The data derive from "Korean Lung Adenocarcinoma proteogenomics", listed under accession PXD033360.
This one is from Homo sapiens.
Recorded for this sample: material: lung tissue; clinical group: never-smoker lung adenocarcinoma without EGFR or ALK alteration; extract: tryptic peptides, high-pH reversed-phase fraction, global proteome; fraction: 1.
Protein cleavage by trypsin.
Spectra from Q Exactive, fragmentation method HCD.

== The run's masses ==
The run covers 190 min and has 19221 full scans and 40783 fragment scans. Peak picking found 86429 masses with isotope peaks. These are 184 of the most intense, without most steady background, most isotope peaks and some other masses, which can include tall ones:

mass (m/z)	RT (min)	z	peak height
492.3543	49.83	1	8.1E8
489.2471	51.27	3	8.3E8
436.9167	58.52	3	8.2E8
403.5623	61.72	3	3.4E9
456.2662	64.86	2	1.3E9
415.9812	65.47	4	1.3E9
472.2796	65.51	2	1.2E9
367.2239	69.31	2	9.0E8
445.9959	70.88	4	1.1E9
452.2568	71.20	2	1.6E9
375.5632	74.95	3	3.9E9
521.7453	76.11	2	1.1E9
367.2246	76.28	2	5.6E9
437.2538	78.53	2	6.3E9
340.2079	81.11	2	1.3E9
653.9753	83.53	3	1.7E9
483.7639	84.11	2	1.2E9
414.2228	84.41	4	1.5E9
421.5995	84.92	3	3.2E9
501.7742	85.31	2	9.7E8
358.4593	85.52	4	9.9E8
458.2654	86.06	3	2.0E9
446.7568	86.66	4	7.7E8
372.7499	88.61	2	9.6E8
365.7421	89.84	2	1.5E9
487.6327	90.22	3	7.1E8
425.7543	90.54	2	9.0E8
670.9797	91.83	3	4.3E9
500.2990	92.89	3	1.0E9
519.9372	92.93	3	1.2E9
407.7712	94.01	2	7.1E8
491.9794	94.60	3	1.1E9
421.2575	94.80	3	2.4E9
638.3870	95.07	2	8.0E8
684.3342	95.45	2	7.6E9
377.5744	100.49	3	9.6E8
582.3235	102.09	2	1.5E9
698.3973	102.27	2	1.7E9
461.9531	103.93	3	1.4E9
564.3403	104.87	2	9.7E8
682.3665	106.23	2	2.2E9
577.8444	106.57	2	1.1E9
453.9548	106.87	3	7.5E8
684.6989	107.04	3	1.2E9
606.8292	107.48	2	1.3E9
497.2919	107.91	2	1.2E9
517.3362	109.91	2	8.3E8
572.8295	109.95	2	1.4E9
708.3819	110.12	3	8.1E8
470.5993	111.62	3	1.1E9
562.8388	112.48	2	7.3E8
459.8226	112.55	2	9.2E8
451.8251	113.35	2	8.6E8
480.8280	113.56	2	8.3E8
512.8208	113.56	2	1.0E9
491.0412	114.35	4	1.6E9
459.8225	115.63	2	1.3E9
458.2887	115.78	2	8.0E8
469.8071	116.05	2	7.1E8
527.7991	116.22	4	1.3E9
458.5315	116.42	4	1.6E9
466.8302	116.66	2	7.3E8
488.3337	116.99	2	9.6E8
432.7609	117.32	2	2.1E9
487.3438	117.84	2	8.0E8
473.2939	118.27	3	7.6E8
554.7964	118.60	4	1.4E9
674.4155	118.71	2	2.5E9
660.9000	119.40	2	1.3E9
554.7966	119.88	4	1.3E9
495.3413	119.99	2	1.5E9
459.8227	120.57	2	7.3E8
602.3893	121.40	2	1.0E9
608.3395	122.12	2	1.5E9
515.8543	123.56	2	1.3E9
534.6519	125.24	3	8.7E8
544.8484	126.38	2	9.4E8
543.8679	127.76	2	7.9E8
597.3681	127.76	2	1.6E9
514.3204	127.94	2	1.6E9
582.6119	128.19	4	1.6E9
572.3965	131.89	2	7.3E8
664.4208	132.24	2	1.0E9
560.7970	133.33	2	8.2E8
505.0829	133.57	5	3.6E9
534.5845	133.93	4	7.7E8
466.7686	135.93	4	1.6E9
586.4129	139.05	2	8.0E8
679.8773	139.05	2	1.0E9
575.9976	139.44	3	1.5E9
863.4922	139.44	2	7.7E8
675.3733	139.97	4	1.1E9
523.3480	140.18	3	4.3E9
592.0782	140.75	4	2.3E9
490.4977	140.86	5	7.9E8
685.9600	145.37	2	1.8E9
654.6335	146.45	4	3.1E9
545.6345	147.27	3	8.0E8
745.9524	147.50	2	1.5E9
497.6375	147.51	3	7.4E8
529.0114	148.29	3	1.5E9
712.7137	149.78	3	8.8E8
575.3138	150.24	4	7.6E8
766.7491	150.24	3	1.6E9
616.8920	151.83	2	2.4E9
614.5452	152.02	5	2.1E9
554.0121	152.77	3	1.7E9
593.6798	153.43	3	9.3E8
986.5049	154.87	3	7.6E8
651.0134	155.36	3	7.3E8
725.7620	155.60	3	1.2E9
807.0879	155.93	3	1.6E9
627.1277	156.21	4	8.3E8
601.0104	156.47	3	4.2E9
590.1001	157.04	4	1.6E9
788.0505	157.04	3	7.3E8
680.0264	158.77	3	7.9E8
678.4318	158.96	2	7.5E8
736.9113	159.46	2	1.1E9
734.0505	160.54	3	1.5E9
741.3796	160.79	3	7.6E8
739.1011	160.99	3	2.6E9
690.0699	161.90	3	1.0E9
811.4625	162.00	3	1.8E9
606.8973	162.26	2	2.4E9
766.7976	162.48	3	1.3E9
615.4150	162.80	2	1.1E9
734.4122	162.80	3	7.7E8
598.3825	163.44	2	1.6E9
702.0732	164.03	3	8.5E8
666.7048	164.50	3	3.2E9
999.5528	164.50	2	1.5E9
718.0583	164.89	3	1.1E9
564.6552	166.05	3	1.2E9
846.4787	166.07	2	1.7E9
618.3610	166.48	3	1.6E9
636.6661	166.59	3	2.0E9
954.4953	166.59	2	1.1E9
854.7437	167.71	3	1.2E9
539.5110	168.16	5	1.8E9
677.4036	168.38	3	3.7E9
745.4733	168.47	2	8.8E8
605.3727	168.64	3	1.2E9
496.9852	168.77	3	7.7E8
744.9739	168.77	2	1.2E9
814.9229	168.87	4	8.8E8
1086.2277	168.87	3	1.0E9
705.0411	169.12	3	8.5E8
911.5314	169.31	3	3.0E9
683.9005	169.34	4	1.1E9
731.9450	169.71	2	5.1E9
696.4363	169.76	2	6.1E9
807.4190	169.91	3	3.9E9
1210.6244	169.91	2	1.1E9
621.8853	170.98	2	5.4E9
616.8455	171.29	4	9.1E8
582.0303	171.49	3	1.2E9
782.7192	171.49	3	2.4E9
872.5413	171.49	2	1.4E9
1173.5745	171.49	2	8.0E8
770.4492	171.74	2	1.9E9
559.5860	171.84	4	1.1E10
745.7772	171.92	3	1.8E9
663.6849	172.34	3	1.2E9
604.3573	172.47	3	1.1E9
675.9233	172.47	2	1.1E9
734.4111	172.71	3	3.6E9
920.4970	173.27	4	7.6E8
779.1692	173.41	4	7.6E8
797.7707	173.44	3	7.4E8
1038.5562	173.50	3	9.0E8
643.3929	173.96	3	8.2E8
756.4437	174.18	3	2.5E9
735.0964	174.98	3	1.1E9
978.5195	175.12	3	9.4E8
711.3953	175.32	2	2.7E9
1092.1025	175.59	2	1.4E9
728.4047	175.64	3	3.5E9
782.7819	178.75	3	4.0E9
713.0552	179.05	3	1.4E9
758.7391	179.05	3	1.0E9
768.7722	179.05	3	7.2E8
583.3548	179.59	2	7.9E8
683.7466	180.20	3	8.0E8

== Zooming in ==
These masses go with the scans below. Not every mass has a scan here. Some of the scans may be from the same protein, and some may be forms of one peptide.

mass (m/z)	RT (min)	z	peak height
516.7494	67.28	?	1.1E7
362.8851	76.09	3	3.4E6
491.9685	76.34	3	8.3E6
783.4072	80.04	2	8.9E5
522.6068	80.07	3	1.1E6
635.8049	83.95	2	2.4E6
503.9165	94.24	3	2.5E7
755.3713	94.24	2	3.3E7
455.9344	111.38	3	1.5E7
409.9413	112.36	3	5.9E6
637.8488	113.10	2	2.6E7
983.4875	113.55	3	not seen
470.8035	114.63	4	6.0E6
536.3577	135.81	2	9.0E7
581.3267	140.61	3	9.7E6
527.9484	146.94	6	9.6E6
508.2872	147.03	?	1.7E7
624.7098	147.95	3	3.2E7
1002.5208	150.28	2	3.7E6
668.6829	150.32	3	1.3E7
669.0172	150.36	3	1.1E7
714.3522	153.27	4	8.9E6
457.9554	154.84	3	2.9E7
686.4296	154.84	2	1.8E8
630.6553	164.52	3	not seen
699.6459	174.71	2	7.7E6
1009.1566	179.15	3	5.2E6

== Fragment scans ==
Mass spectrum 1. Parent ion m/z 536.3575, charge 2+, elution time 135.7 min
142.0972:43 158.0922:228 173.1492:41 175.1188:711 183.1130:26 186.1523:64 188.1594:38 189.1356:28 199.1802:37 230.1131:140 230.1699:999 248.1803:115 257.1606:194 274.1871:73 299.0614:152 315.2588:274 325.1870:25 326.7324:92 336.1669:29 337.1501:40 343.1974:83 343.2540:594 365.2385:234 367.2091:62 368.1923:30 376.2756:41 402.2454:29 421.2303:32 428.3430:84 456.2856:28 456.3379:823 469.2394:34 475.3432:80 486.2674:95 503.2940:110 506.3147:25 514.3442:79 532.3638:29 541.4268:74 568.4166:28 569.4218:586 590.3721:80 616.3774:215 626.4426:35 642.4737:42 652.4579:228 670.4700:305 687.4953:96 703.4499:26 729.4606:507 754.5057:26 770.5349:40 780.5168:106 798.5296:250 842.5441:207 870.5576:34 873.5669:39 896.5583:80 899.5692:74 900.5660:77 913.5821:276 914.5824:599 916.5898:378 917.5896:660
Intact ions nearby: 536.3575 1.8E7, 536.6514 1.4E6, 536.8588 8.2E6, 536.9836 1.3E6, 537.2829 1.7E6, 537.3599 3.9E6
Peptide candidates:
1) [TMT6plex]-LIITQVR | 80%
2) [TMT6plex]-LLLTQVR | 15%
These differ only by I and L, which have the same mass.
Source protein: Leucine-rich PPR motif-containing protein, mitochondrial (LRPPRC, P42704) (or a close relative)
Matched peaks, assuming the first: 158.0922 y1-NH3 | 175.1188 y1 | 230.1131 internal-TQ | 230.1699 cleaved tag | 257.1606 y2-NH3 | 274.1871 y2 | 315.2588 a1 | 325.1870 internal-ITQ-H2O | 343.1974 internal-ITQ | 343.2540 b1 | 365.2385 y6++ | 402.2454 y3 | 428.3430 a2 | 456.3379 b2 | 486.2674 y4-NH3 | 503.2940 y4 | 541.4268 a3 | 569.4218 b3 | 616.3774 y5 | 642.4737 a4 | 652.4579 b4-H2O | 670.4700 b4 | 729.4606 y6 | 770.5349 a5 | 780.5168 b5-H2O | 798.5296 b5

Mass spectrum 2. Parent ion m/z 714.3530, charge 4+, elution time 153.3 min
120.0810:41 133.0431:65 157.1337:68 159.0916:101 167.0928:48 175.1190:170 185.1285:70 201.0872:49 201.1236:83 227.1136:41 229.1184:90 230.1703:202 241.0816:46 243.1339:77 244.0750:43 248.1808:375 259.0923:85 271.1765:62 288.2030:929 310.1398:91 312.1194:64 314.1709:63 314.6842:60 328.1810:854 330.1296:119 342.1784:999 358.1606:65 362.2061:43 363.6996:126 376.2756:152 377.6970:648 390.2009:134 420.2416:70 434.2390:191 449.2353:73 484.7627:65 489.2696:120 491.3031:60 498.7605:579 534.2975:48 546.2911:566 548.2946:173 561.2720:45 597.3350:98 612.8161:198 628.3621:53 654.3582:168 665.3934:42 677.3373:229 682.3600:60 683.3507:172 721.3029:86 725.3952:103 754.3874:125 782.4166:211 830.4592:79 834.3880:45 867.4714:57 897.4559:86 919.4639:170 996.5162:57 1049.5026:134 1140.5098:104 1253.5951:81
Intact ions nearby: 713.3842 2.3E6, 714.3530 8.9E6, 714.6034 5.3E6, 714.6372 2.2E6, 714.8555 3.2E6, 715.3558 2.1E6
Peptide candidates:
1) [TMT6plex]-C[Carbamidomethyl]VGHALEVEEALLC[Carbamidomethyl]M[Oxidation]DGAGPPDLR | 90%
Source protein: Thymidine phosphorylase (TYMP, P19971)
Matched peaks: 133.0431 imm C(cam) | 157.1337 internal-AL-CO | 175.1190 y1 | 185.1285 internal-AL | 201.0872 internal-EA | 201.1236 internal-EV-CO | 229.1184 internal-EV | 230.1703 cleaved tag | 241.0816 internal-EE-H2O | 243.1339 internal-LE | 259.0923 internal-EE | 271.1765 y2-NH3 | 288.2030 y2 | 310.1398 internal-PPD | 312.1194 internal-EEA-H2O | 314.1709 internal-ALE | 330.1296 internal-EEA | 342.1784 b4++ | 358.1606 internal-EVE | 362.2061 a1 | 377.6970 b5++ | 390.2009 b1 | 434.2390 b6++ | 489.2696 b2 | 498.7605 b7++ | 546.2911 b3 | 548.2946 b8++ | 597.3350 y5 | 612.8161 b9++ | 654.3582 y6 | 677.3373 b10++ | 683.3507 b4 | 725.3952 y7 | 754.3874 b5 | 782.4166 y8 | 867.4714 b6 | 996.5162 b7 | 1140.5098 y11-CH4SO | 1253.5951 y12-CH4SO

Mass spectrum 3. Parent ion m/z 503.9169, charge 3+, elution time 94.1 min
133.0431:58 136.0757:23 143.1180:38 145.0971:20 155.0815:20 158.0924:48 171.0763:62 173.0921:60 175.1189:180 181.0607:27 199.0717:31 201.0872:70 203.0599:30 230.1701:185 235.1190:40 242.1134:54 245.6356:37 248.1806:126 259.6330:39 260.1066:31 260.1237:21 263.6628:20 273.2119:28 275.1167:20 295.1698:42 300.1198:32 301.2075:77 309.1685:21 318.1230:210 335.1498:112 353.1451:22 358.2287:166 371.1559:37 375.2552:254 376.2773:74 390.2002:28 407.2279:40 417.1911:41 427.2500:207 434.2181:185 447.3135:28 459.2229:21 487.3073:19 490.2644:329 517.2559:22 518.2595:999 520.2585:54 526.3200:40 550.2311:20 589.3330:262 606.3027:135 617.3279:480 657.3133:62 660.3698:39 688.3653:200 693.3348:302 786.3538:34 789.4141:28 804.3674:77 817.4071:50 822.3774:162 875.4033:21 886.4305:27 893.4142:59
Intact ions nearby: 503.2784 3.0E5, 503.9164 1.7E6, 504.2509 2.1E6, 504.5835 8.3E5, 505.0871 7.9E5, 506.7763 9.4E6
Peptide candidates:
1) [TMT6plex]-AGC[Carbamidomethyl]VAESTAVC[Carbamidomethyl]R | 99%
Source protein: IgGFc-binding protein (FCGBP, Q9Y6R7)
Matched peaks: 133.0431 imm C(cam) | 145.0971 internal-TA-CO | 155.0815 internal-TA-H2O | 158.0924 y1-NH3 | 173.0921 internal-TA | 175.1189 y1 | 201.0872 internal-AE | 230.1701 cleaved tag | 242.1134 internal-STA-H2O | 260.1066 internal-C[Carbamidomethyl]V | 260.1237 internal-STA | 273.2119 a1 | 301.2075 b1 | 318.1230 y2-NH3 | 335.1498 y2 | 358.2287 b2 | 417.1911 y3-NH3 | 434.2181 y3 | 490.2644 a3 | 518.2595 b3 | 589.3330 a4 | 606.3027 y5 | 617.3279 b4 | 660.3698 a5 | 688.3653 b5 | 693.3348 y6 | 789.4141 a6 | 804.3674 y7-H2O | 817.4071 b6 | 822.3774 y7 | 875.4033 y8-H2O | 886.4305 b7-H2O | 893.4142 y8

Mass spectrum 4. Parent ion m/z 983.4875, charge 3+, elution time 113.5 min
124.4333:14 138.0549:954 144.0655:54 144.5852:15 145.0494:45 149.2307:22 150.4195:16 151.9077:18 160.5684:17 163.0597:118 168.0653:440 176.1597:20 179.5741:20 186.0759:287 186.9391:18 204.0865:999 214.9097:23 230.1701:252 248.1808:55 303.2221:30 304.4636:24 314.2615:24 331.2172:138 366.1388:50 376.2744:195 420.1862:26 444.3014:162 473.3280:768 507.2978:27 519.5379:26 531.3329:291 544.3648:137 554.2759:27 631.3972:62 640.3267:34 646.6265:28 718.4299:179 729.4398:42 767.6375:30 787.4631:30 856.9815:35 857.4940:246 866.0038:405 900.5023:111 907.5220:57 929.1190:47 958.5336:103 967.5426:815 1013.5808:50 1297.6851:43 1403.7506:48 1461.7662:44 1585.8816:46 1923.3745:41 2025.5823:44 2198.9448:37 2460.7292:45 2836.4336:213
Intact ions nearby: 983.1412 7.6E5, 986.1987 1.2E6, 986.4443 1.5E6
Peptide candidates:
1) [TMT6plex]-TLSPTGN[Glycan:HexNAc2Hex5]ISSAPK[TMT6plex] picked at isotope +1 | 90%
Source protein: Isoform 8 of SUN domain-containing protein 1 (SUN1, O94901-9) (or a close relative)
Matched peaks: 138.0549 ox HexNAc fragment | 144.0655 ox HexNAc fragment | 168.0653 ox HexNAc-2H2O | 186.0759 ox HexNAc-H2O | 204.0865 ox HexNAc | 230.1701 cleaved tag | 303.2221 a1 | 331.2172 b1 | 366.1388 ox HexHexNAc | 376.2744 y1 | 444.3014 b2 | 473.3280 y2 | 531.3329 b3 | 544.3648 y3 | 631.3972 y4 | 718.4299 y5 | 729.4398 b5 | 866.0038 Y0++ | 900.5023 b7 | 967.5426 Y1++ | 1013.5808 b8

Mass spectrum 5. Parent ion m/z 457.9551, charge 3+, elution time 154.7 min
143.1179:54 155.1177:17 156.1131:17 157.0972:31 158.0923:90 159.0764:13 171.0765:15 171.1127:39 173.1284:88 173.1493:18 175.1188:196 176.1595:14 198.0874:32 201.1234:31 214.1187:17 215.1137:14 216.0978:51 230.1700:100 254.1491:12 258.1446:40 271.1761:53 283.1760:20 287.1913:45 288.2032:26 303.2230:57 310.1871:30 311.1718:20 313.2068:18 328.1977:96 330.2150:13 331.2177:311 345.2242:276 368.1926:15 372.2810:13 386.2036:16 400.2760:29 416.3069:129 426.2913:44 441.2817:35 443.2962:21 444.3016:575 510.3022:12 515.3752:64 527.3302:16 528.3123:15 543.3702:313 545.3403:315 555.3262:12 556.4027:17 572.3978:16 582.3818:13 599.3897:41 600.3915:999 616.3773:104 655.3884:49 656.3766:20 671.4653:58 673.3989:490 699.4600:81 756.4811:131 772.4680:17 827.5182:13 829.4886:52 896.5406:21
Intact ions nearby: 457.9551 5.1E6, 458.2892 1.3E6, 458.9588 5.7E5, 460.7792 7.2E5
Peptide candidates:
1) [TMT6plex]-TLVGVGASLGLR | 99%
Source protein: Thymidine phosphorylase (TYMP, P19971)
Matched peaks: 143.1179 internal-LG-CO | 157.0972 internal-VG | 158.0923 y1-NH3 | 159.0764 internal-AS | 171.1127 internal-LG | 173.1284 internal-SL-CO | 175.1188 y1 | 198.0874 internal-GAS-H2O | 201.1234 internal-SL | 214.1187 internal-GVG | 216.0978 internal-GAS | 230.1700 cleaved tag | 258.1446 internal-SLG | 271.1761 y2-NH3 | 288.2032 y2 | 303.2230 a1 | 328.1977 y3-NH3 | 331.2177 b1 | 345.2242 y3 | 416.3069 a2 | 426.2913 b2-H2O | 441.2817 y4-NH3 | 444.3016 b2 | 515.3752 a3 | 527.3302 y5-H2O | 528.3123 y5-NH3 | 543.3702 b3 | 545.3403 y5 | 572.3978 a4 | 582.3818 b4-H2O | 600.3915 b4 | 616.3773 y6 | 655.3884 y7-H2O | 656.3766 y7-NH3 | 671.4653 a5 | 673.3989 y7 | 699.4600 b5 | 756.4811 b6 | 772.4680 y8 | 827.5182 b7 | 829.4886 y9 | 896.5406 b8-H2O

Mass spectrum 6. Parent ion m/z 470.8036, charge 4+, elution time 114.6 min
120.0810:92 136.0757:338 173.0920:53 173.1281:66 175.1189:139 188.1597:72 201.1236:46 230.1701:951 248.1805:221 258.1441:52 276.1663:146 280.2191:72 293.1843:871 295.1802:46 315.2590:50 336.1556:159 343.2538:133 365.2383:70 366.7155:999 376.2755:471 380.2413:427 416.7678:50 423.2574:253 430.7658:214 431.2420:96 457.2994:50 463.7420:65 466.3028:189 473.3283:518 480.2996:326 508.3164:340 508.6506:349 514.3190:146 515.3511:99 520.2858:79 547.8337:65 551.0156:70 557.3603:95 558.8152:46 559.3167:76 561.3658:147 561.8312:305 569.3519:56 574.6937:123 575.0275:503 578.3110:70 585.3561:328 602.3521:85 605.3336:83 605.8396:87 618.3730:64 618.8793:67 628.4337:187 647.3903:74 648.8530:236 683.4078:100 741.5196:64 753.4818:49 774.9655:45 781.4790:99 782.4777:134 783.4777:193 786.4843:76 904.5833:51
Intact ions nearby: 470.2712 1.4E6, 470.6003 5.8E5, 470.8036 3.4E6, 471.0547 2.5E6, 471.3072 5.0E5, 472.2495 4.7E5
Peptide candidates:
1) [TMT6plex]-K[TMT6plex]GDTVYILRK[TMT6plex] | 99%
Source protein: Isoform 2 of Sorbin and SH3 domain-containing protein 2 (SORBS2, O94875-2) (or a close relative)
Matched peaks: 136.0757 imm Y | 230.1701 cleaved tag | 376.2755 y1 | 380.2413 b3++ | 430.7658 b4++ | 466.3028 precursor-H2O++++ | 480.2996 b5++ | 515.3511 y2-NH3 | 561.3658 y7++ | 561.8312 b6++ | 618.3730 b7++ | 618.8793 y8++ | 628.4337 y3-NH3 | 647.3903 y9++ | 741.5196 y4-NH3 | 904.5833 y5-NH3

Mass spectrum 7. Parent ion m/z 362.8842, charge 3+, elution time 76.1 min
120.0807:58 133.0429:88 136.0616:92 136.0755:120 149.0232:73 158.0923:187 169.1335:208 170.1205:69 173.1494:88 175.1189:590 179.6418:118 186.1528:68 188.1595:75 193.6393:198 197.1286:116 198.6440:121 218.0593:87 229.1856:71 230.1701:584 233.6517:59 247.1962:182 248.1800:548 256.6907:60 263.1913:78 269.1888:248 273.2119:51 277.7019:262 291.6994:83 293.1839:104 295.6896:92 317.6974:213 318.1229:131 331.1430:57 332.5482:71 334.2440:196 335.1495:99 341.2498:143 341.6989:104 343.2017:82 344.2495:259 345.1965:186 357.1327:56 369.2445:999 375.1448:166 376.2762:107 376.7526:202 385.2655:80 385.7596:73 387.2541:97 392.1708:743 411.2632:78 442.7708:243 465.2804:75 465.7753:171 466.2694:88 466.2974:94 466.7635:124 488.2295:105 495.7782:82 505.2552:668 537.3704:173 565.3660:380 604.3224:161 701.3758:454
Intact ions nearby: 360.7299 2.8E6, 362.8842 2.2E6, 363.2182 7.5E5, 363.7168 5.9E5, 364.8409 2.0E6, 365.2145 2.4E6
Peptide candidates:
1) [TMT6plex]-RPVLGC[Carbamidomethyl]R | 99%
Source protein: Dynein axonemal assembly factor 5 (DNAAF5, Q86Y56)
Matched peaks: 133.0429 imm C(cam) | 158.0923 y1-NH3 | 175.1189 y1 | 193.6393 b1++ | 230.1701 cleaved tag | 233.6517 b2-NH3++ | 291.6994 b3++ | 318.1229 y2-NH3 | 331.1430 internal-LGC[Carbamidomethyl] | 335.1495 y2 | 375.1448 y3-NH3 | 376.7526 b5++ | 392.1708 y3 | 466.2974 b2-NH3 | 488.2295 y4-NH3 | 505.2552 y4 | 565.3660 b3-NH3 | 604.3224 y5 | 701.3758 y6

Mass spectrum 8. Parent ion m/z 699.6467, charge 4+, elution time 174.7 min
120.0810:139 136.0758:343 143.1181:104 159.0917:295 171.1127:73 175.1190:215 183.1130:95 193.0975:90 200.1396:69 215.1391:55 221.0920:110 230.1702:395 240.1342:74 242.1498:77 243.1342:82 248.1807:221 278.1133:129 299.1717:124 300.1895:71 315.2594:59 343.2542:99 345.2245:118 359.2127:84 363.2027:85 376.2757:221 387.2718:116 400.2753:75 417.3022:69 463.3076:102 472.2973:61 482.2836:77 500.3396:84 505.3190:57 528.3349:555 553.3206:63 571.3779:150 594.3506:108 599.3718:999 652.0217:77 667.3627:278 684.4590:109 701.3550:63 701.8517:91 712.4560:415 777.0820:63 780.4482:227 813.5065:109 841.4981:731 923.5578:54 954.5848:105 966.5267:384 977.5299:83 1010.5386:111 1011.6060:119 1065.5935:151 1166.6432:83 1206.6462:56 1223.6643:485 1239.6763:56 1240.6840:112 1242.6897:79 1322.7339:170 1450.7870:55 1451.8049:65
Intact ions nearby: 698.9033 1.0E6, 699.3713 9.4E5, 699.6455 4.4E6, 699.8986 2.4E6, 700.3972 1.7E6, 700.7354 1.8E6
Peptide candidates:
1) [TMT6plex]-LGQALELGYGLQVGTVWINAHGLR picked at isotope +1 | 99%
Source protein: Aldehyde dehydrogenase family 16 member A1 (ALDH16A1, Q8IZ83)
Matched peaks: 136.0758 imm Y | 143.1181 internal-LG-CO | 159.0917 imm W | 171.1127 internal-LG | 175.1190 y1 | 193.0975 internal-GY-CO | 215.1391 internal-LE-CO | 221.0920 internal-GY | 230.1702 cleaved tag | 242.1498 internal-LQ | 243.1342 internal-LE | 278.1133 internal-GYG | 299.1717 internal-GLQ | 315.2594 a1 | 343.2542 b1 | 345.2245 y3 | 400.2753 b2 | 482.2836 y4 | 500.3396 a3 | 528.3349 b3 | 553.3206 y5 | 571.3779 a4 | 599.3718 b4 | 652.0217 y18+++ | 667.3627 y6 | 684.4590 a5 | 712.4560 b5 | 780.4482 y7 | 813.5065 a6 | 841.4981 b6 | 954.5848 b7 | 966.5267 y8 | 977.5299 y18++ | 1011.6060 b8 | 1065.5935 y9 | 1166.6432 y10 | 1206.6462 y11-NH3 | 1223.6643 y11 | 1322.7339 y12 | 1450.7870 y13

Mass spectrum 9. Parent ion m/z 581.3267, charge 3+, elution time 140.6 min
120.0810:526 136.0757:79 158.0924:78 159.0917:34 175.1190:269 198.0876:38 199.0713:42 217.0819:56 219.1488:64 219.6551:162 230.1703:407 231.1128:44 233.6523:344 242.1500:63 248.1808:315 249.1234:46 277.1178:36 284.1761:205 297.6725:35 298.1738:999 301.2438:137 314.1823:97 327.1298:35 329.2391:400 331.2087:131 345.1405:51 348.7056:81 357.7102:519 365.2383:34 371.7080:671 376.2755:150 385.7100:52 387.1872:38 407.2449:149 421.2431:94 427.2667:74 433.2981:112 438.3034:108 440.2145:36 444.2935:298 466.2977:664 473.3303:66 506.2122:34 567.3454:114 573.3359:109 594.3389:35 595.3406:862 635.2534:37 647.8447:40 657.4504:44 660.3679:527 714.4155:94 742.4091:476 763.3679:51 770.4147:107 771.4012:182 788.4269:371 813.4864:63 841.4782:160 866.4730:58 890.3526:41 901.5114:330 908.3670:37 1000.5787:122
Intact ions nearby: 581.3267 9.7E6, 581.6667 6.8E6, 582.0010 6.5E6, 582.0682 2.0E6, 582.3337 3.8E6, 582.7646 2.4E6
Peptide candidates:
1) [TMT6plex]-VHEFVLQSELGVR | 90%
Source protein: Leucine--tRNA ligase, mitochondrial (LARS2, Q15031)
Matched peaks: 120.0810 imm F | 158.0924 y1-NH3 | 175.1190 y1 | 199.0713 internal-SE-H2O | 217.0819 internal-SE | 230.1703 cleaved tag | 233.6523 b2++ | 242.1500 internal-LQ | 249.1234 internal-EF-CO | 277.1178 internal-EF | 298.1738 b3++ | 301.2438 a1 | 314.1823 y3-NH3 | 327.1298 internal-QSE-H2O | 329.2391 b1 | 331.2087 y3 | 345.1405 internal-QSE | 371.7080 b4++ | 385.7100 y7-H2O++ | 387.1872 internal-SELG | 421.2431 b5++ | 427.2667 y4-NH3 | 438.3034 a2 | 444.2935 y4 | 466.2977 b2 | 567.3454 a3 | 573.3359 y5 | 595.3406 b3 | 660.3679 y6 | 714.4155 a4 | 742.4091 b4 | 770.4147 y7-H2O | 771.4012 y7-NH3 | 788.4269 y7 | 813.4864 a5 | 841.4782 b5 | 901.5114 y8 | 1000.5787 y9

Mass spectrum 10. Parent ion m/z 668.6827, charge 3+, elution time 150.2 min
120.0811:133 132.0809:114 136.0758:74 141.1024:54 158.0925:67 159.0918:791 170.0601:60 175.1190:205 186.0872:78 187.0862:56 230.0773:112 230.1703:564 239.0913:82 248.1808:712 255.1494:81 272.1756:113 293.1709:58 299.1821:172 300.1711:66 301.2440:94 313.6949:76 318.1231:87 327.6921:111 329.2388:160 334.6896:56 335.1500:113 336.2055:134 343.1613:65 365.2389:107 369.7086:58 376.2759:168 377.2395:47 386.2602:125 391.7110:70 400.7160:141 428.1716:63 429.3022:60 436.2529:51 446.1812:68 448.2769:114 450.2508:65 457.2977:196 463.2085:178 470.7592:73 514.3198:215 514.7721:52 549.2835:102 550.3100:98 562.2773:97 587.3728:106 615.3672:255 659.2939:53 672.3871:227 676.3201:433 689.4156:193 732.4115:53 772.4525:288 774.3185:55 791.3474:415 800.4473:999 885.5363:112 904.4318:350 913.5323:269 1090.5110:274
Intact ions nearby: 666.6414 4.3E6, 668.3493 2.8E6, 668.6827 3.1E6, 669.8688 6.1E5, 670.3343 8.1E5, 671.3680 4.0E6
Peptide candidates:
1) [TMT6plex]-VGAGTGQIWLDNVQC[Carbamidomethyl]R picked at isotope +1 | 99%
Source protein: Macrophage receptor MARCO (MARCO, Q9UEW3)
Matched peaks: 158.0925 y1-NH3 | 159.0918 imm W | 175.1190 y1 | 186.0872 internal-GQ | 230.0773 internal-DN | 230.1703 cleaved tag | 272.1756 internal-IW-CO | 300.1711 internal-IW | 301.2440 a1 | 318.1231 y2-NH3 | 329.2388 b1 | 335.1500 y2 | 343.1613 internal-LDN | 386.2602 b2 | 429.3022 a3 | 446.1812 y3-NH3 | 457.2977 b3 | 463.2085 y3 | 514.3198 b4 | 562.2773 y4 | 587.3728 a5 | 615.3672 b5 | 659.2939 y5-NH3 | 672.3871 b6 | 676.3201 y5 | 772.4525 a7 | 774.3185 y6-NH3 | 791.3474 y6 | 800.4473 b7 | 885.5363 a8 | 904.4318 y7 | 913.5323 b8 | 1090.5110 y8

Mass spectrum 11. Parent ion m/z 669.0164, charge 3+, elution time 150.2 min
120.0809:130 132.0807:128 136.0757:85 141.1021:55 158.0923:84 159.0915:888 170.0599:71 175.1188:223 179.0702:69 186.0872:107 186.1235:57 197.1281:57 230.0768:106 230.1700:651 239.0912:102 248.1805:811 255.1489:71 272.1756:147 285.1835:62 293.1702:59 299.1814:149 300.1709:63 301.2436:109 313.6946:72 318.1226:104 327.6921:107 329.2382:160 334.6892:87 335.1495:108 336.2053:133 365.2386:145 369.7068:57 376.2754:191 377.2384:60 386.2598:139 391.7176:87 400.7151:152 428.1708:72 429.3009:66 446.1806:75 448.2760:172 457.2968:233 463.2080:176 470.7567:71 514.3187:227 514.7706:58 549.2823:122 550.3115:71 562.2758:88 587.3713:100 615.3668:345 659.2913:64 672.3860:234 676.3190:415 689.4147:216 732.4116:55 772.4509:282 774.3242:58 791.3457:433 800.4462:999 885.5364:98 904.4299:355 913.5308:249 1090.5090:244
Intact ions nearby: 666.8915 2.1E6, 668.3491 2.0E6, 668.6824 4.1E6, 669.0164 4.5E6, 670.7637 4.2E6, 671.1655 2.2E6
Peptide candidates:
1) [TMT6plex]-VGAGTGQIWLDNVQC[Carbamidomethyl]R picked at isotope +2 | 99%
Source protein: Macrophage receptor MARCO (MARCO, Q9UEW3)
Matched peaks: 158.0923 y1-NH3 | 159.0915 imm W | 175.1188 y1 | 186.0872 internal-GQ | 230.0768 internal-DN | 230.1700 cleaved tag | 272.1756 internal-IW-CO | 300.1709 internal-IW | 301.2436 a1 | 318.1226 y2-NH3 | 329.2382 b1 | 335.1495 y2 | 386.2598 b2 | 429.3009 a3 | 446.1806 y3-NH3 | 457.2968 b3 | 463.2080 y3 | 514.3187 b4 | 562.2758 y4 | 587.3713 a5 | 615.3668 b5 | 659.2913 y5-NH3 | 672.3860 b6 | 676.3190 y5 | 772.4509 a7 | 774.3242 y6-NH3 | 791.3457 y6 | 800.4462 b7 | 885.5364 a8 | 904.4299 y7 | 913.5308 b8 | 1090.5090 y8

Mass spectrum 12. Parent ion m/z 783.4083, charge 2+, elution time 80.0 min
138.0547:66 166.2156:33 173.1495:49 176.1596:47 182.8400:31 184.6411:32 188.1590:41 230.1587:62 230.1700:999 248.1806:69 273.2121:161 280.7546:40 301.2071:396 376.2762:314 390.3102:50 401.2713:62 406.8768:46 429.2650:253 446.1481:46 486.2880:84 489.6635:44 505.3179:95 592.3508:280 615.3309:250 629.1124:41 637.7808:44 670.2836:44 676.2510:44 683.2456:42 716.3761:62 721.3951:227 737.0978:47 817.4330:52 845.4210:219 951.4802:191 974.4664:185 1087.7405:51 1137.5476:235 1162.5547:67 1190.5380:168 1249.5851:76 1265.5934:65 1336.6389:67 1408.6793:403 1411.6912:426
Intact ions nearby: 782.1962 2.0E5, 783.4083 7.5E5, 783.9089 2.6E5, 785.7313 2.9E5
Peptide candidates:
1) [TMT6plex]-AQGETEESEK[TMT6plex] | 99%
Source protein: Mediator of RNA polymerase II transcription subunit 1 (MED1, Q15648)
Matched peaks: 230.1700 cleaved tag | 273.2121 a1 | 301.2071 b1 | 376.2762 y1 | 401.2713 a2 | 429.2650 b2 | 486.2880 b3 | 505.3179 y2 | 592.3508 y3 | 615.3309 b4 | 716.3761 b5 | 721.3951 y4 | 845.4210 b6 | 951.4802 y6 | 974.4664 b7 | 1137.5476 y8 | 1190.5380 b9

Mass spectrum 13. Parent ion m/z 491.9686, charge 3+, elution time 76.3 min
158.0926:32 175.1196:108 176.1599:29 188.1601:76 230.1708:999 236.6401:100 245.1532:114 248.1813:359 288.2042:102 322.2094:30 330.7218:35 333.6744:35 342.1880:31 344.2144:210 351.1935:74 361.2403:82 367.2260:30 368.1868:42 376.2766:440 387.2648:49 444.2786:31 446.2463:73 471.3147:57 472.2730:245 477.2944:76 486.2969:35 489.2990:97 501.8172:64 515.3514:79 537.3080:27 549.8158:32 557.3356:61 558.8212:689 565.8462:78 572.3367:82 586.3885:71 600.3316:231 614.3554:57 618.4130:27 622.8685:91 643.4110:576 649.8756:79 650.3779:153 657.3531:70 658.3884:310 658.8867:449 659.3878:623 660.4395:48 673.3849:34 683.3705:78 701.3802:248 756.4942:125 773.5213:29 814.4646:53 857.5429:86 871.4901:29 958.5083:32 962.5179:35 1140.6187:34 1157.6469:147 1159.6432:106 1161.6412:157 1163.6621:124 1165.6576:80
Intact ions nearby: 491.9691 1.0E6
Peptide candidates:
1) [TMT6plex]-NQQTIGARK[TMT6plex] | 99%
Source protein: eIF5-mimic protein 2 (BZW1, Q7L1Q6)
Matched peaks: 230.1708 cleaved tag | 322.2094 y4-NH3++ | 330.7218 y4++ | 344.2144 b1 | 376.2766 y1 | 387.2648 y5++ | 444.2786 a2 | 472.2730 b2 | 486.2969 precursor-NH3+++ | 501.8172 y7++ | 515.3514 y2-NH3 | 549.8158 b8++ | 557.3356 y8-NH3++ | 565.8462 y8++ | 572.3367 a3 | 586.3885 y3-NH3 | 600.3316 b3 | 643.4110 y4-NH3 | 660.4395 y4 | 673.3849 a4 | 683.3705 b4-H2O | 701.3802 b4 | 756.4942 y5-NH3 | 773.5213 y5 | 814.4646 b5 | 857.5429 y6-NH3 | 871.4901 b6

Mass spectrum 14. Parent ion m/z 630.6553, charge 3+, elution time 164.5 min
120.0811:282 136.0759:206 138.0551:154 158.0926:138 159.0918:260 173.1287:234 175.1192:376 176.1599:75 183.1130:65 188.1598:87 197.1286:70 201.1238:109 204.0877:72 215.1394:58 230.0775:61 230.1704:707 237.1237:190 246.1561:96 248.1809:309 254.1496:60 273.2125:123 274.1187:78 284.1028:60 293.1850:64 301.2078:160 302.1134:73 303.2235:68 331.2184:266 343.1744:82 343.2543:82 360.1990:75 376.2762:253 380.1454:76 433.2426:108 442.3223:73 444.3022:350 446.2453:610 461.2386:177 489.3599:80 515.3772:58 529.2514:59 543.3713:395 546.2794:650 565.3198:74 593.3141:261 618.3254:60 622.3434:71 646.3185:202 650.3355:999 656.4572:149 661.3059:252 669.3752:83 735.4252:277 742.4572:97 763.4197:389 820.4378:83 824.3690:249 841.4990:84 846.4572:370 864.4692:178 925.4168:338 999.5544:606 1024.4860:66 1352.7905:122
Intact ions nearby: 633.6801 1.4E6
Peptide candidates:
1) [TMT6plex]-TDFGLTVTYDWNAR picked at isotope +2 | 99%
Source protein: IgGFc-binding protein (FCGBP, Q9Y6R7)
Matched peaks: 120.0811 imm F | 136.0759 imm Y | 158.0926 y1-NH3 | 159.0918 imm W | 173.1287 internal-TV-CO | 175.1192 y1 | 183.1130 internal-TV-H2O | 197.1286 internal-LT-H2O | 201.1238 internal-TV | 215.1394 internal-LT | 230.1704 cleaved tag | 246.1561 y2 | 274.1187 internal-DW-CO | 302.1134 internal-DW | 303.2235 a1 | 331.2184 b1 | 343.1744 y3-NH3 | 360.1990 y3 | 380.1454 internal-TYD | 446.2453 b2 | 529.2514 y4-NH3 | 546.2794 y4 | 565.3198 a3 | 593.3141 b3 | 622.3434 a4 | 650.3355 b4 | 661.3059 y5 | 735.4252 a5 | 763.4197 b5 | 824.3690 y6 | 846.4572 b6-H2O | 864.4692 b6 | 925.4168 y7 | 1024.4860 y8

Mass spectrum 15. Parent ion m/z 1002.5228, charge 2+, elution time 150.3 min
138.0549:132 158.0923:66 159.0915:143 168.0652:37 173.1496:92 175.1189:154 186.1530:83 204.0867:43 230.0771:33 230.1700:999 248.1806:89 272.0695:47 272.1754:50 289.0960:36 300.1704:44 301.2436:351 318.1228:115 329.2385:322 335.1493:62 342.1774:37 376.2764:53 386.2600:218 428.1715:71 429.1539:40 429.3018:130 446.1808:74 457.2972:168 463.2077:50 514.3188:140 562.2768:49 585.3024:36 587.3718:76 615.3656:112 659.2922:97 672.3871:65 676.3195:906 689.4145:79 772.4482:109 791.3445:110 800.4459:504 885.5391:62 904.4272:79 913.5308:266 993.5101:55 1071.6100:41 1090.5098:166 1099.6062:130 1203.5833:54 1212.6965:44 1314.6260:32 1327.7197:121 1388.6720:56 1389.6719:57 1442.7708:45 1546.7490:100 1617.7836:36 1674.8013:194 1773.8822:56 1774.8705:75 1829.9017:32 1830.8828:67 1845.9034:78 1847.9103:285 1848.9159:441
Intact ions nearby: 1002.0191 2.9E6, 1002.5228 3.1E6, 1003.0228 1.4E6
Peptide candidates:
1) [TMT6plex]-VGAGTGQIWLDNVQC[Carbamidomethyl]R picked at isotope +1 | 99%
Source protein: Macrophage receptor MARCO (MARCO, Q9UEW3)
Matched peaks: 158.0923 y1-NH3 | 159.0915 imm W | 175.1189 y1 | 230.0771 internal-DN | 230.1700 cleaved tag | 272.1754 internal-IW-CO | 289.0960 internal-QC[Carbamidomethyl] | 300.1704 internal-IW | 301.2436 a1 | 318.1228 y2-NH3 | 329.2385 b1 | 335.1493 y2 | 342.1774 internal-NVQ | 386.2600 b2 | 429.3018 a3 | 446.1808 y3-NH3 | 457.2972 b3 | 463.2077 y3 | 514.3188 b4 | 562.2768 y4 | 587.3718 a5 | 615.3656 b5 | 659.2922 y5-NH3 | 672.3871 b6 | 676.3195 y5 | 772.4482 a7 | 791.3445 y6 | 800.4459 b7 | 885.5391 a8 | 904.4272 y7 | 913.5308 b8 | 993.5101 precursor-NH3++ | 1071.6100 a9 | 1090.5098 y8 | 1099.6062 b9 | 1203.5833 y9 | 1212.6965 b10 | 1314.6260 y10-NH3 | 1327.7197 b11 | 1388.6720 y11 | 1389.6719 y11 isotope | 1546.7490 y13 | 1617.7836 y14 | 1674.8013 y15

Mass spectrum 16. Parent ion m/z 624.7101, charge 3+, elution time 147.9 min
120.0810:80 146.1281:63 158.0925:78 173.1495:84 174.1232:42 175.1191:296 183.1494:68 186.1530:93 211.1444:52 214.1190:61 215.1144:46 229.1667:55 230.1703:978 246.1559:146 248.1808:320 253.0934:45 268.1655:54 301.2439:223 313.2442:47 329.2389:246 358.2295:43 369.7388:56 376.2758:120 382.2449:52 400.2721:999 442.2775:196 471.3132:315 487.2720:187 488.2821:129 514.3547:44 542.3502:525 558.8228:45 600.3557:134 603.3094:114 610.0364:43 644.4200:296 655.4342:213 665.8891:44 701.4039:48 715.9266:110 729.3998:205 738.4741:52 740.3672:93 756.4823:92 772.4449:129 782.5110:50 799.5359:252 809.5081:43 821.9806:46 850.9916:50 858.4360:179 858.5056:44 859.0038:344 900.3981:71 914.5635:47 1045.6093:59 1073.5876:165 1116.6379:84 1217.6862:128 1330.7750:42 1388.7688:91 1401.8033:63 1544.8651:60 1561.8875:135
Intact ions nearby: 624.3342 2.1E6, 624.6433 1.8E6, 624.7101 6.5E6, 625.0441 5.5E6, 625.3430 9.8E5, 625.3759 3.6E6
Peptide candidates:
1) [TMT6plex]-VAAALTAMDK[TMT6plex]PLGR | 99%
Source protein: Thymidine phosphorylase (TYMP, P19971)
Matched peaks: 158.0925 y1-NH3 | 175.1191 y1 | 183.1494 internal-PL-CO | 211.1444 internal-PL | 214.1190 internal-AAA | 215.1144 y2-NH3 | 230.1703 cleaved tag | 268.1655 internal-PLG | 301.2439 a1 | 329.2389 b1 | 400.2721 b2 | 442.2775 y4 | 471.3132 b3 | 514.3547 a4 | 542.3502 b4 | 558.8228 y8++ | 655.4342 b5 | 665.8891 y10++ | 701.4039 y11++ | 715.9266 b10++ | 738.4741 b6-H2O | 756.4823 b6 | 772.4449 y13++ | 782.5110 y5-NH3 | 799.5359 y5 | 809.5081 b7-H2O | 914.5635 y6 | 1045.6093 y7 | 1073.5876 b9 | 1116.6379 y8 | 1217.6862 y9 | 1330.7750 y10 | 1401.8033 y11

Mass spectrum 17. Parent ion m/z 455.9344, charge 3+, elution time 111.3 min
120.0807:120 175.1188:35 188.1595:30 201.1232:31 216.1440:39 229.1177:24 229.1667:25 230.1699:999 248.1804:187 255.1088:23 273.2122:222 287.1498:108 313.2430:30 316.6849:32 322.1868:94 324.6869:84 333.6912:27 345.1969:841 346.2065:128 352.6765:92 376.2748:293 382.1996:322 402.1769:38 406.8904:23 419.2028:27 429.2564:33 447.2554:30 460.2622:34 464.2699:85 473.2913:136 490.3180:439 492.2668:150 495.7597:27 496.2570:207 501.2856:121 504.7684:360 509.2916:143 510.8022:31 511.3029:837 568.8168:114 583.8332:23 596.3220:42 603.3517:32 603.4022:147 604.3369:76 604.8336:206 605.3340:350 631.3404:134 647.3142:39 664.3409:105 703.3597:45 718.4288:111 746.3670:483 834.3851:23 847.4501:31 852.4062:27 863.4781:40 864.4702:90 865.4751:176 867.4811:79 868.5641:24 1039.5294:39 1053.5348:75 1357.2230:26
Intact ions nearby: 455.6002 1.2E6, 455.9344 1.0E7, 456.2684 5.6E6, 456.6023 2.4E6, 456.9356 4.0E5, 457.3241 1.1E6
Peptide candidates:
1) [TMT6plex]-DFRDLNK[TMT6plex] | 99%
Source protein: Reticulocalbin-3 (RCN3, Q96D15)
Matched peaks: 120.0807 imm F | 201.1232 internal-DL-CO | 229.1177 internal-DL | 230.1699 cleaved tag | 324.6869 b3++ | 345.1969 b1 | 376.2748 y1 | 382.1996 b4++ | 419.2028 internal-FRD | 429.2564 y5-NH3++ | 464.2699 a2 | 473.2913 y2-NH3 | 490.3180 y2 | 492.2668 b2 | 495.7597 b6++ | 511.3029 y6++ | 603.4022 y3 | 631.3404 b3-NH3 | 718.4288 y4 | 746.3670 b4-NH3

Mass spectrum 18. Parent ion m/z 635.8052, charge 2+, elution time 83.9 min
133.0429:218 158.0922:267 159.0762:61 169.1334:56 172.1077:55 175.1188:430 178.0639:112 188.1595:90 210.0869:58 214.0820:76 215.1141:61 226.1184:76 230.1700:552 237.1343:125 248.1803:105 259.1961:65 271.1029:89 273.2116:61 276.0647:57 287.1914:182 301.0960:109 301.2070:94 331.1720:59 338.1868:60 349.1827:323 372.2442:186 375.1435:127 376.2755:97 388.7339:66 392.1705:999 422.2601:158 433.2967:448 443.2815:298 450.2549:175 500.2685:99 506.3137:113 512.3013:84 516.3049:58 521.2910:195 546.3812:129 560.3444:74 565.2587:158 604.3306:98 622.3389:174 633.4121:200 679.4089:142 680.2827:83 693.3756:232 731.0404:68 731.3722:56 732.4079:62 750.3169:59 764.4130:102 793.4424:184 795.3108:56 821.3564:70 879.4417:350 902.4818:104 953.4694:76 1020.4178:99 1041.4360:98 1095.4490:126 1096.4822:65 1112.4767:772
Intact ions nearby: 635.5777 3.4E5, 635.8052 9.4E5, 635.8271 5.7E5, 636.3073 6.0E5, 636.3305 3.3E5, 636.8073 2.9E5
Peptide candidates:
1) [TMT6plex]-GYATAADC[Carbamidomethyl]GR | 99%
Source protein: IgGFc-binding protein (FCGBP, Q9Y6R7)
Matched peaks: 133.0429 imm C(cam) | 158.0922 y1-NH3 | 175.1188 y1 | 215.1141 y2-NH3 | 230.1700 cleaved tag | 259.1961 a1 | 287.1914 b1 | 375.1435 y3-NH3 | 392.1705 y3 | 422.2601 a2 | 450.2549 b2 | 521.2910 b3 | 604.3306 b4-H2O | 622.3389 b4 | 693.3756 b5 | 750.3169 y7 | 764.4130 b6 | 821.3564 y8 | 879.4417 b7 | 1096.4822 b9

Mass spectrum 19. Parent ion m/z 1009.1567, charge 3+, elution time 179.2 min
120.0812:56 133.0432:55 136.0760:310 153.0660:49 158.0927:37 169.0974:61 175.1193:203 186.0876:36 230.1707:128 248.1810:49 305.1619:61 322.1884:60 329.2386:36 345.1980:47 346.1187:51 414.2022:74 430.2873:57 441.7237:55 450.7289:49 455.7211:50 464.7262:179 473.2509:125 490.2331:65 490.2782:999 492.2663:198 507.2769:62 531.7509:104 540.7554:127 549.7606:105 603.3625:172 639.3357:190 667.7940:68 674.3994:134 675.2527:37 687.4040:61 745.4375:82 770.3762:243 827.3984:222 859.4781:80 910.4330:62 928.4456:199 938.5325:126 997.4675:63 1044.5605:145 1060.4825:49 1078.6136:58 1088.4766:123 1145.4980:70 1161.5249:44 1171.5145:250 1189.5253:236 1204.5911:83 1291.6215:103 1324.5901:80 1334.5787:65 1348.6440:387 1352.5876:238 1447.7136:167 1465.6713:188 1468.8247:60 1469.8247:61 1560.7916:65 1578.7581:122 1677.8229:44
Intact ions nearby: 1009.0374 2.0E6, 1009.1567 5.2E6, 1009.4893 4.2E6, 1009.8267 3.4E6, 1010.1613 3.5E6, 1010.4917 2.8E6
Peptide candidates:
1) [TMT6plex]-FDFMGTC[Carbamidomethyl]TYLLVGSC[Carbamidomethyl]GQNAALPAFR | 99%
Source protein: IgGFc-binding protein (FCGBP, Q9Y6R7)
Matched peaks: 120.0812 imm F | 133.0432 imm C(cam) | 136.0760 imm Y | 158.0927 y1-NH3 | 169.0974 internal-PA | 175.1193 y1 | 186.0876 internal-GQ | 230.1707 cleaved tag | 305.1619 y2-NH3 | 322.1884 y2 | 346.1187 internal-C[Carbamidomethyl]GQ | 473.2509 y4-NH3 | 490.2782 y4 | 492.2663 b2 | 603.3625 y5 | 639.3357 b3 | 674.3994 y6 | 745.4375 y7 | 770.3762 b4 | 827.3984 b5 | 859.4781 y8 | 910.4330 b6-H2O | 928.4456 b6 | 1044.5605 y10 | 1060.4825 a7 | 1088.4766 b7 | 1161.5249 a8 | 1171.5145 b8-H2O | 1189.5253 b8 | 1204.5911 y11 | 1291.6215 y12 | 1324.5901 a9 | 1334.5787 b9-H2O | 1348.6440 y13 | 1352.5876 b9 | 1447.7136 y14 | 1465.6713 b10 | 1560.7916 y15 | 1578.7581 b11 | 1677.8229 b12

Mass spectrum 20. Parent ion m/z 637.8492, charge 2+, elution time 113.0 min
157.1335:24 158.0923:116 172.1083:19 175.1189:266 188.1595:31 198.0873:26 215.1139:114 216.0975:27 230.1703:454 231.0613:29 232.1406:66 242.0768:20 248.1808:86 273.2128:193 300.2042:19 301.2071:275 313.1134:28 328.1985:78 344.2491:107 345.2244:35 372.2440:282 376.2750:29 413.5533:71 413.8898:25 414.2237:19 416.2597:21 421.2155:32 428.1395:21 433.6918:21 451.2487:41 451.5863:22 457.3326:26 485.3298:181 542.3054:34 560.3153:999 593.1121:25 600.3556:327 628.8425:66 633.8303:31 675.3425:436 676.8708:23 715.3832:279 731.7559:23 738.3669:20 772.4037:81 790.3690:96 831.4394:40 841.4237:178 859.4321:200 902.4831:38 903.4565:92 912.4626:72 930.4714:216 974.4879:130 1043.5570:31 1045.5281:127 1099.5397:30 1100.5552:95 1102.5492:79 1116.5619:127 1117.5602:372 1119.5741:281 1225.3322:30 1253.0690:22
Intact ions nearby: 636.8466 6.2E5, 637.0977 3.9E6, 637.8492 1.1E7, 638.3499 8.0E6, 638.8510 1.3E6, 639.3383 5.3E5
Peptide candidates:
1) [TMT6plex]-AALDDGSALGR | 99%
Source protein: Thymidine phosphorylase (TYMP, P19971)
Matched peaks: 158.0923 y1-NH3 | 175.1189 y1 | 198.0873 internal-GSA-H2O | 215.1139 y2-NH3 | 216.0975 internal-GSA | 230.1703 cleaved tag | 231.0613 internal-DD | 232.1406 y2 | 273.2128 a1 | 301.2071 b1 | 328.1985 y3-NH3 | 344.2491 a2 | 345.2244 y3 | 372.2440 b2 | 416.2597 y4 | 457.3326 a3 | 485.3298 b3 | 542.3054 y6-H2O | 560.3153 y6 | 600.3556 b4 | 628.8425 precursor-H2O++ | 675.3425 y7 | 715.3832 b5 | 772.4037 b6 | 790.3690 y8 | 831.4394 a7 | 841.4237 b7-H2O | 859.4321 b7 | 902.4831 a8 | 903.4565 y9 | 912.4626 b8-H2O | 930.4714 b8 | 974.4879 y10 | 1043.5570 b9

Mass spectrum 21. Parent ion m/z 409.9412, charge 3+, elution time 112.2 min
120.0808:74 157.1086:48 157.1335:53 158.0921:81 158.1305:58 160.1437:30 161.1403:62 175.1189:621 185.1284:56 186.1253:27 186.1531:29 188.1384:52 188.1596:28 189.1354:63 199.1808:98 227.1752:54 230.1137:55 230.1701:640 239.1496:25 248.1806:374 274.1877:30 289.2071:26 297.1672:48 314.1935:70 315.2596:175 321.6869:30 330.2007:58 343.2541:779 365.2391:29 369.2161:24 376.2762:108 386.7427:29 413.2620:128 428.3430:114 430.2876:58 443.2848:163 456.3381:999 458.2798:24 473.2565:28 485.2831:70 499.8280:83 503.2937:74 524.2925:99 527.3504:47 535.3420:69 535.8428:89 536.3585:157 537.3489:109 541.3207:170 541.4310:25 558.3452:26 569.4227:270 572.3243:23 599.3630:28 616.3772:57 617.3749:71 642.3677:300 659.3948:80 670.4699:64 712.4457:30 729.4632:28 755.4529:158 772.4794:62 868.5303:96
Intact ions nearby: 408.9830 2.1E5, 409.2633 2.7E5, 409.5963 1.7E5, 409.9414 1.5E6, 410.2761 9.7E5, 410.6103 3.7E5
Peptide candidates:
1) [TMT6plex]-LIITQVRR | 99%
Source protein: Leucine-rich PPR motif-containing protein, mitochondrial (LRPPRC, P42704)
Matched peaks: 157.1086 y1-H2O | 158.0921 y1-NH3 | 175.1189 y1 | 199.1808 internal-II-CO | 227.1752 internal-II | 230.1137 internal-TQ | 230.1701 cleaved tag | 314.1935 y2-NH3 | 315.2596 a1 | 321.6869 y5-NH3++ | 330.2007 y5++ | 343.2541 b1 | 386.7427 y6++ | 413.2620 y3-NH3 | 428.3430 a2 | 430.2876 y3 | 443.2848 y7++ | 456.3381 b2 | 485.2831 internal-TQVR | 527.3504 b7++ | 541.3207 y4-NH3 | 541.4310 a3 | 558.3452 y4 | 569.4227 b3 | 642.3677 y5-NH3 | 659.3948 y5 | 670.4699 b4 | 755.4529 y6-NH3 | 772.4794 y6 | 868.5303 y7-NH3

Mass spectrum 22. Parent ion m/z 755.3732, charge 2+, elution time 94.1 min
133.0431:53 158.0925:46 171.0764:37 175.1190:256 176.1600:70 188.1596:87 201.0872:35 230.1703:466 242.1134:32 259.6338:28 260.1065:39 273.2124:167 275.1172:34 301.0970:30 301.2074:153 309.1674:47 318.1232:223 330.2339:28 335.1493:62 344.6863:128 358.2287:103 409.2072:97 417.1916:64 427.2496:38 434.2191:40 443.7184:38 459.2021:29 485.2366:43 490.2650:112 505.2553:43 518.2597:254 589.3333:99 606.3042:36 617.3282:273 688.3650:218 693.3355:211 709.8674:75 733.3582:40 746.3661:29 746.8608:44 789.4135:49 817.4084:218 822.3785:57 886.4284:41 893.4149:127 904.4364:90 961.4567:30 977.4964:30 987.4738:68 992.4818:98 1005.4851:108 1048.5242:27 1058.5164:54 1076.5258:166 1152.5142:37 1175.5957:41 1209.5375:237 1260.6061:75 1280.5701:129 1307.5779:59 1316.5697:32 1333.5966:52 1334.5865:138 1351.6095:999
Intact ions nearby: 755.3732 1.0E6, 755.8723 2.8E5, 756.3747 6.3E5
The same neutral mass as scan 3, at another charge and at about the same time. The peaks in common include that scan's b6, y1, y2, y3, y5, y6, y7 and y8.
Peptide candidates:
1) [TMT6plex]-AGC[Carbamidomethyl]VAESTAVC[Carbamidomethyl]R | 99%
Source protein: IgGFc-binding protein (FCGBP, Q9Y6R7)
Matched peaks: 133.0431 imm C(cam) | 158.0925 y1-NH3 | 175.1190 y1 | 201.0872 internal-AE | 230.1703 cleaved tag | 260.1065 internal-C[Carbamidomethyl]V | 273.2124 a1 | 301.2074 b1 | 318.1232 y2-NH3 | 330.2339 a2 | 335.1493 y2 | 358.2287 b2 | 417.1916 y3-NH3 | 434.2191 y3 | 490.2650 a3 | 505.2553 y4 | 518.2597 b3 | 589.3333 a4 | 606.3042 y5 | 617.3282 b4 | 688.3650 b5 | 693.3355 y6 | 746.3661 precursor-H2O++ | 746.8608 precursor-NH3++ | 789.4135 a6 | 817.4084 b6 | 822.3785 y7 | 886.4284 b7-H2O | 893.4149 y8 | 904.4364 b7 | 977.4964 a8 | 987.4738 b8-H2O | 992.4818 y9 | 1005.4851 b8 | 1048.5242 a9 | 1058.5164 b9-H2O | 1076.5258 b9 | 1152.5142 y10 | 1175.5957 b10 | 1209.5375 y11

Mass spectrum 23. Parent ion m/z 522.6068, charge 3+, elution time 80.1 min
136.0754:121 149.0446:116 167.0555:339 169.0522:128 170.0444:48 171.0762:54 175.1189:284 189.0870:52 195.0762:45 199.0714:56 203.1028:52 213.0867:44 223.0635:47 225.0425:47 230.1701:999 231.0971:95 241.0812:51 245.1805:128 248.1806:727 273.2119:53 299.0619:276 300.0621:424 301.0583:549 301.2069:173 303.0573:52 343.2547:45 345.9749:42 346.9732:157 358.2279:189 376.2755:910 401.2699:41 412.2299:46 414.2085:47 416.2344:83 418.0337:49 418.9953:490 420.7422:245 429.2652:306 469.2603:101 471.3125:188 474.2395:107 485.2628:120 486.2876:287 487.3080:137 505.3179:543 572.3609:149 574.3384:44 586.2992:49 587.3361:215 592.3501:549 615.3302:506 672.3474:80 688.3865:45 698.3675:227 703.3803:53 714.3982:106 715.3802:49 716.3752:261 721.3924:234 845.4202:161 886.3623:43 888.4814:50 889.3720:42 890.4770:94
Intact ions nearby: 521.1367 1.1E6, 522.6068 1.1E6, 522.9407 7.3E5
Same neutral mass as scan 12, in a different charge state and at about the same time. Shared peaks include scan 12's b3, b4, b5, b6, y1, y2, y3 and y4.
Peptide candidates:
1) [TMT6plex]-AQGETEESEK[TMT6plex] | 99%
Source protein: Mediator of RNA polymerase II transcription subunit 1 (MED1, Q15648)
Matched peaks: 230.1701 cleaved tag | 273.2119 a1 | 301.2069 b1 | 376.2755 y1 | 401.2699 a2 | 429.2652 b2 | 469.2603 b3-NH3 | 486.2876 b3 | 487.3080 y2-H2O | 505.3179 y2 | 574.3384 y3-H2O | 587.3361 a4 | 592.3501 y3 | 615.3302 b4 | 688.3865 a5 | 698.3675 b5-H2O | 703.3803 y4-H2O | 716.3752 b5 | 721.3924 y4 | 845.4202 b6

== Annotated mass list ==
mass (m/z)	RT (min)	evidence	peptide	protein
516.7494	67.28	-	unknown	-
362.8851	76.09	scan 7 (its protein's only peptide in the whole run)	[TMT6plex]-RPVLGC[Carbamidomethyl]R	DNAAF5 (rests on one peptide)
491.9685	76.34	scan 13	[TMT6plex]-NQQTIGARK[TMT6plex]	BZW1
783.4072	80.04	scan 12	[TMT6plex]-AQGETEESEK[TMT6plex]	MED1
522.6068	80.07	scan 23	[TMT6plex]-AQGETEESEK[TMT6plex]	MED1
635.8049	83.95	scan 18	[TMT6plex]-GYATAADC[Carbamidomethyl]GR	FCGBP
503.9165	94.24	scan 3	[TMT6plex]-AGC[Carbamidomethyl]VAESTAVC[Carbamidomethyl]R	FCGBP
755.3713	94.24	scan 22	[TMT6plex]-AGC[Carbamidomethyl]VAESTAVC[Carbamidomethyl]R	FCGBP
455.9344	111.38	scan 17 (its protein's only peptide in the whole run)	[TMT6plex]-DFRDLNK[TMT6plex]	RCN3 (rests on one peptide)
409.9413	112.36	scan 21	[TMT6plex]-LIITQVRR	LRPPRC
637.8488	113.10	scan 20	[TMT6plex]-AALDDGSALGR	TYMP
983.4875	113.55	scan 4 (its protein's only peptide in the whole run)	[TMT6plex]-TLSPTGN[Glycan:HexNAc2Hex5]ISSAPK[TMT6plex] picked at isotope +1	SUN1 (or a close relative) (rests on one peptide)
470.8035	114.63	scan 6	[TMT6plex]-K[TMT6plex]GDTVYILRK[TMT6plex]	SORBS2 (or a close relative)
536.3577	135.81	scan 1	[TMT6plex]-LIITQVR (I or L uncertain)	LRPPRC (or a close relative)
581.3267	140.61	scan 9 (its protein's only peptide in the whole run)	[TMT6plex]-VHEFVLQSELGVR	LARS2 (rests on one peptide)
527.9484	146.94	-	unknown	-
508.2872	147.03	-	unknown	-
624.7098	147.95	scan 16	[TMT6plex]-VAAALTAMDK[TMT6plex]PLGR	TYMP
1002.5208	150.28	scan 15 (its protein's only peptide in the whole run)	[TMT6plex]-VGAGTGQIWLDNVQC[Carbamidomethyl]R picked at isotope +1	MARCO (rests on one peptide)
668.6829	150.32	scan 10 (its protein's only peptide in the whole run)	[TMT6plex]-VGAGTGQIWLDNVQC[Carbamidomethyl]R picked at isotope +1	MARCO (rests on one peptide)
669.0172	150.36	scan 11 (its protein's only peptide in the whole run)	[TMT6plex]-VGAGTGQIWLDNVQC[Carbamidomethyl]R picked at isotope +2	MARCO (rests on one peptide)
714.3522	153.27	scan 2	[TMT6plex]-C[Carbamidomethyl]VGHALEVEEALLC[Carbamidomethyl]M[Oxidation]DGAGPPDLR	TYMP
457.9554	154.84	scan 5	[TMT6plex]-TLVGVGASLGLR	TYMP
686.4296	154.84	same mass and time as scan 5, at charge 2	[TMT6plex]-TLVGVGASLGLR	TYMP
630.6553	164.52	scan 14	[TMT6plex]-TDFGLTVTYDWNAR picked at isotope +2	FCGBP
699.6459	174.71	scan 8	[TMT6plex]-LGQALELGYGLQVGTVWINAHGLR picked at isotope +1	ALDH16A1
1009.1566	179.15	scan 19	[TMT6plex]-FDFMGTC[Carbamidomethyl]TYLLVGSC[Carbamidomethyl]GQNAALPAFR	FCGBP

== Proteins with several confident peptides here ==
- Scans 1 and 21: 2 peptides of Leucine-rich PPR motif-containing protein, mitochondrial (LRPPRC, P42704). These scans cover residues 1110-1117 of its 1394 residues. 1 of the peptides could also come from a close relative.
- Scans 2, 5, 16 and 20: 4 peptides of Thymidine phosphorylase (TYMP, P19971). These scans cover residues 254-303 and 332-342 of its 482 residues.
- Scans 3, 14, 18, 19 and 22: 4 peptides of IgGFc-binding protein (FCGBP, Q9Y6R7). These scans cover residues 425-434, 462-473, 880-904 and 973-986 of its 5405 residues.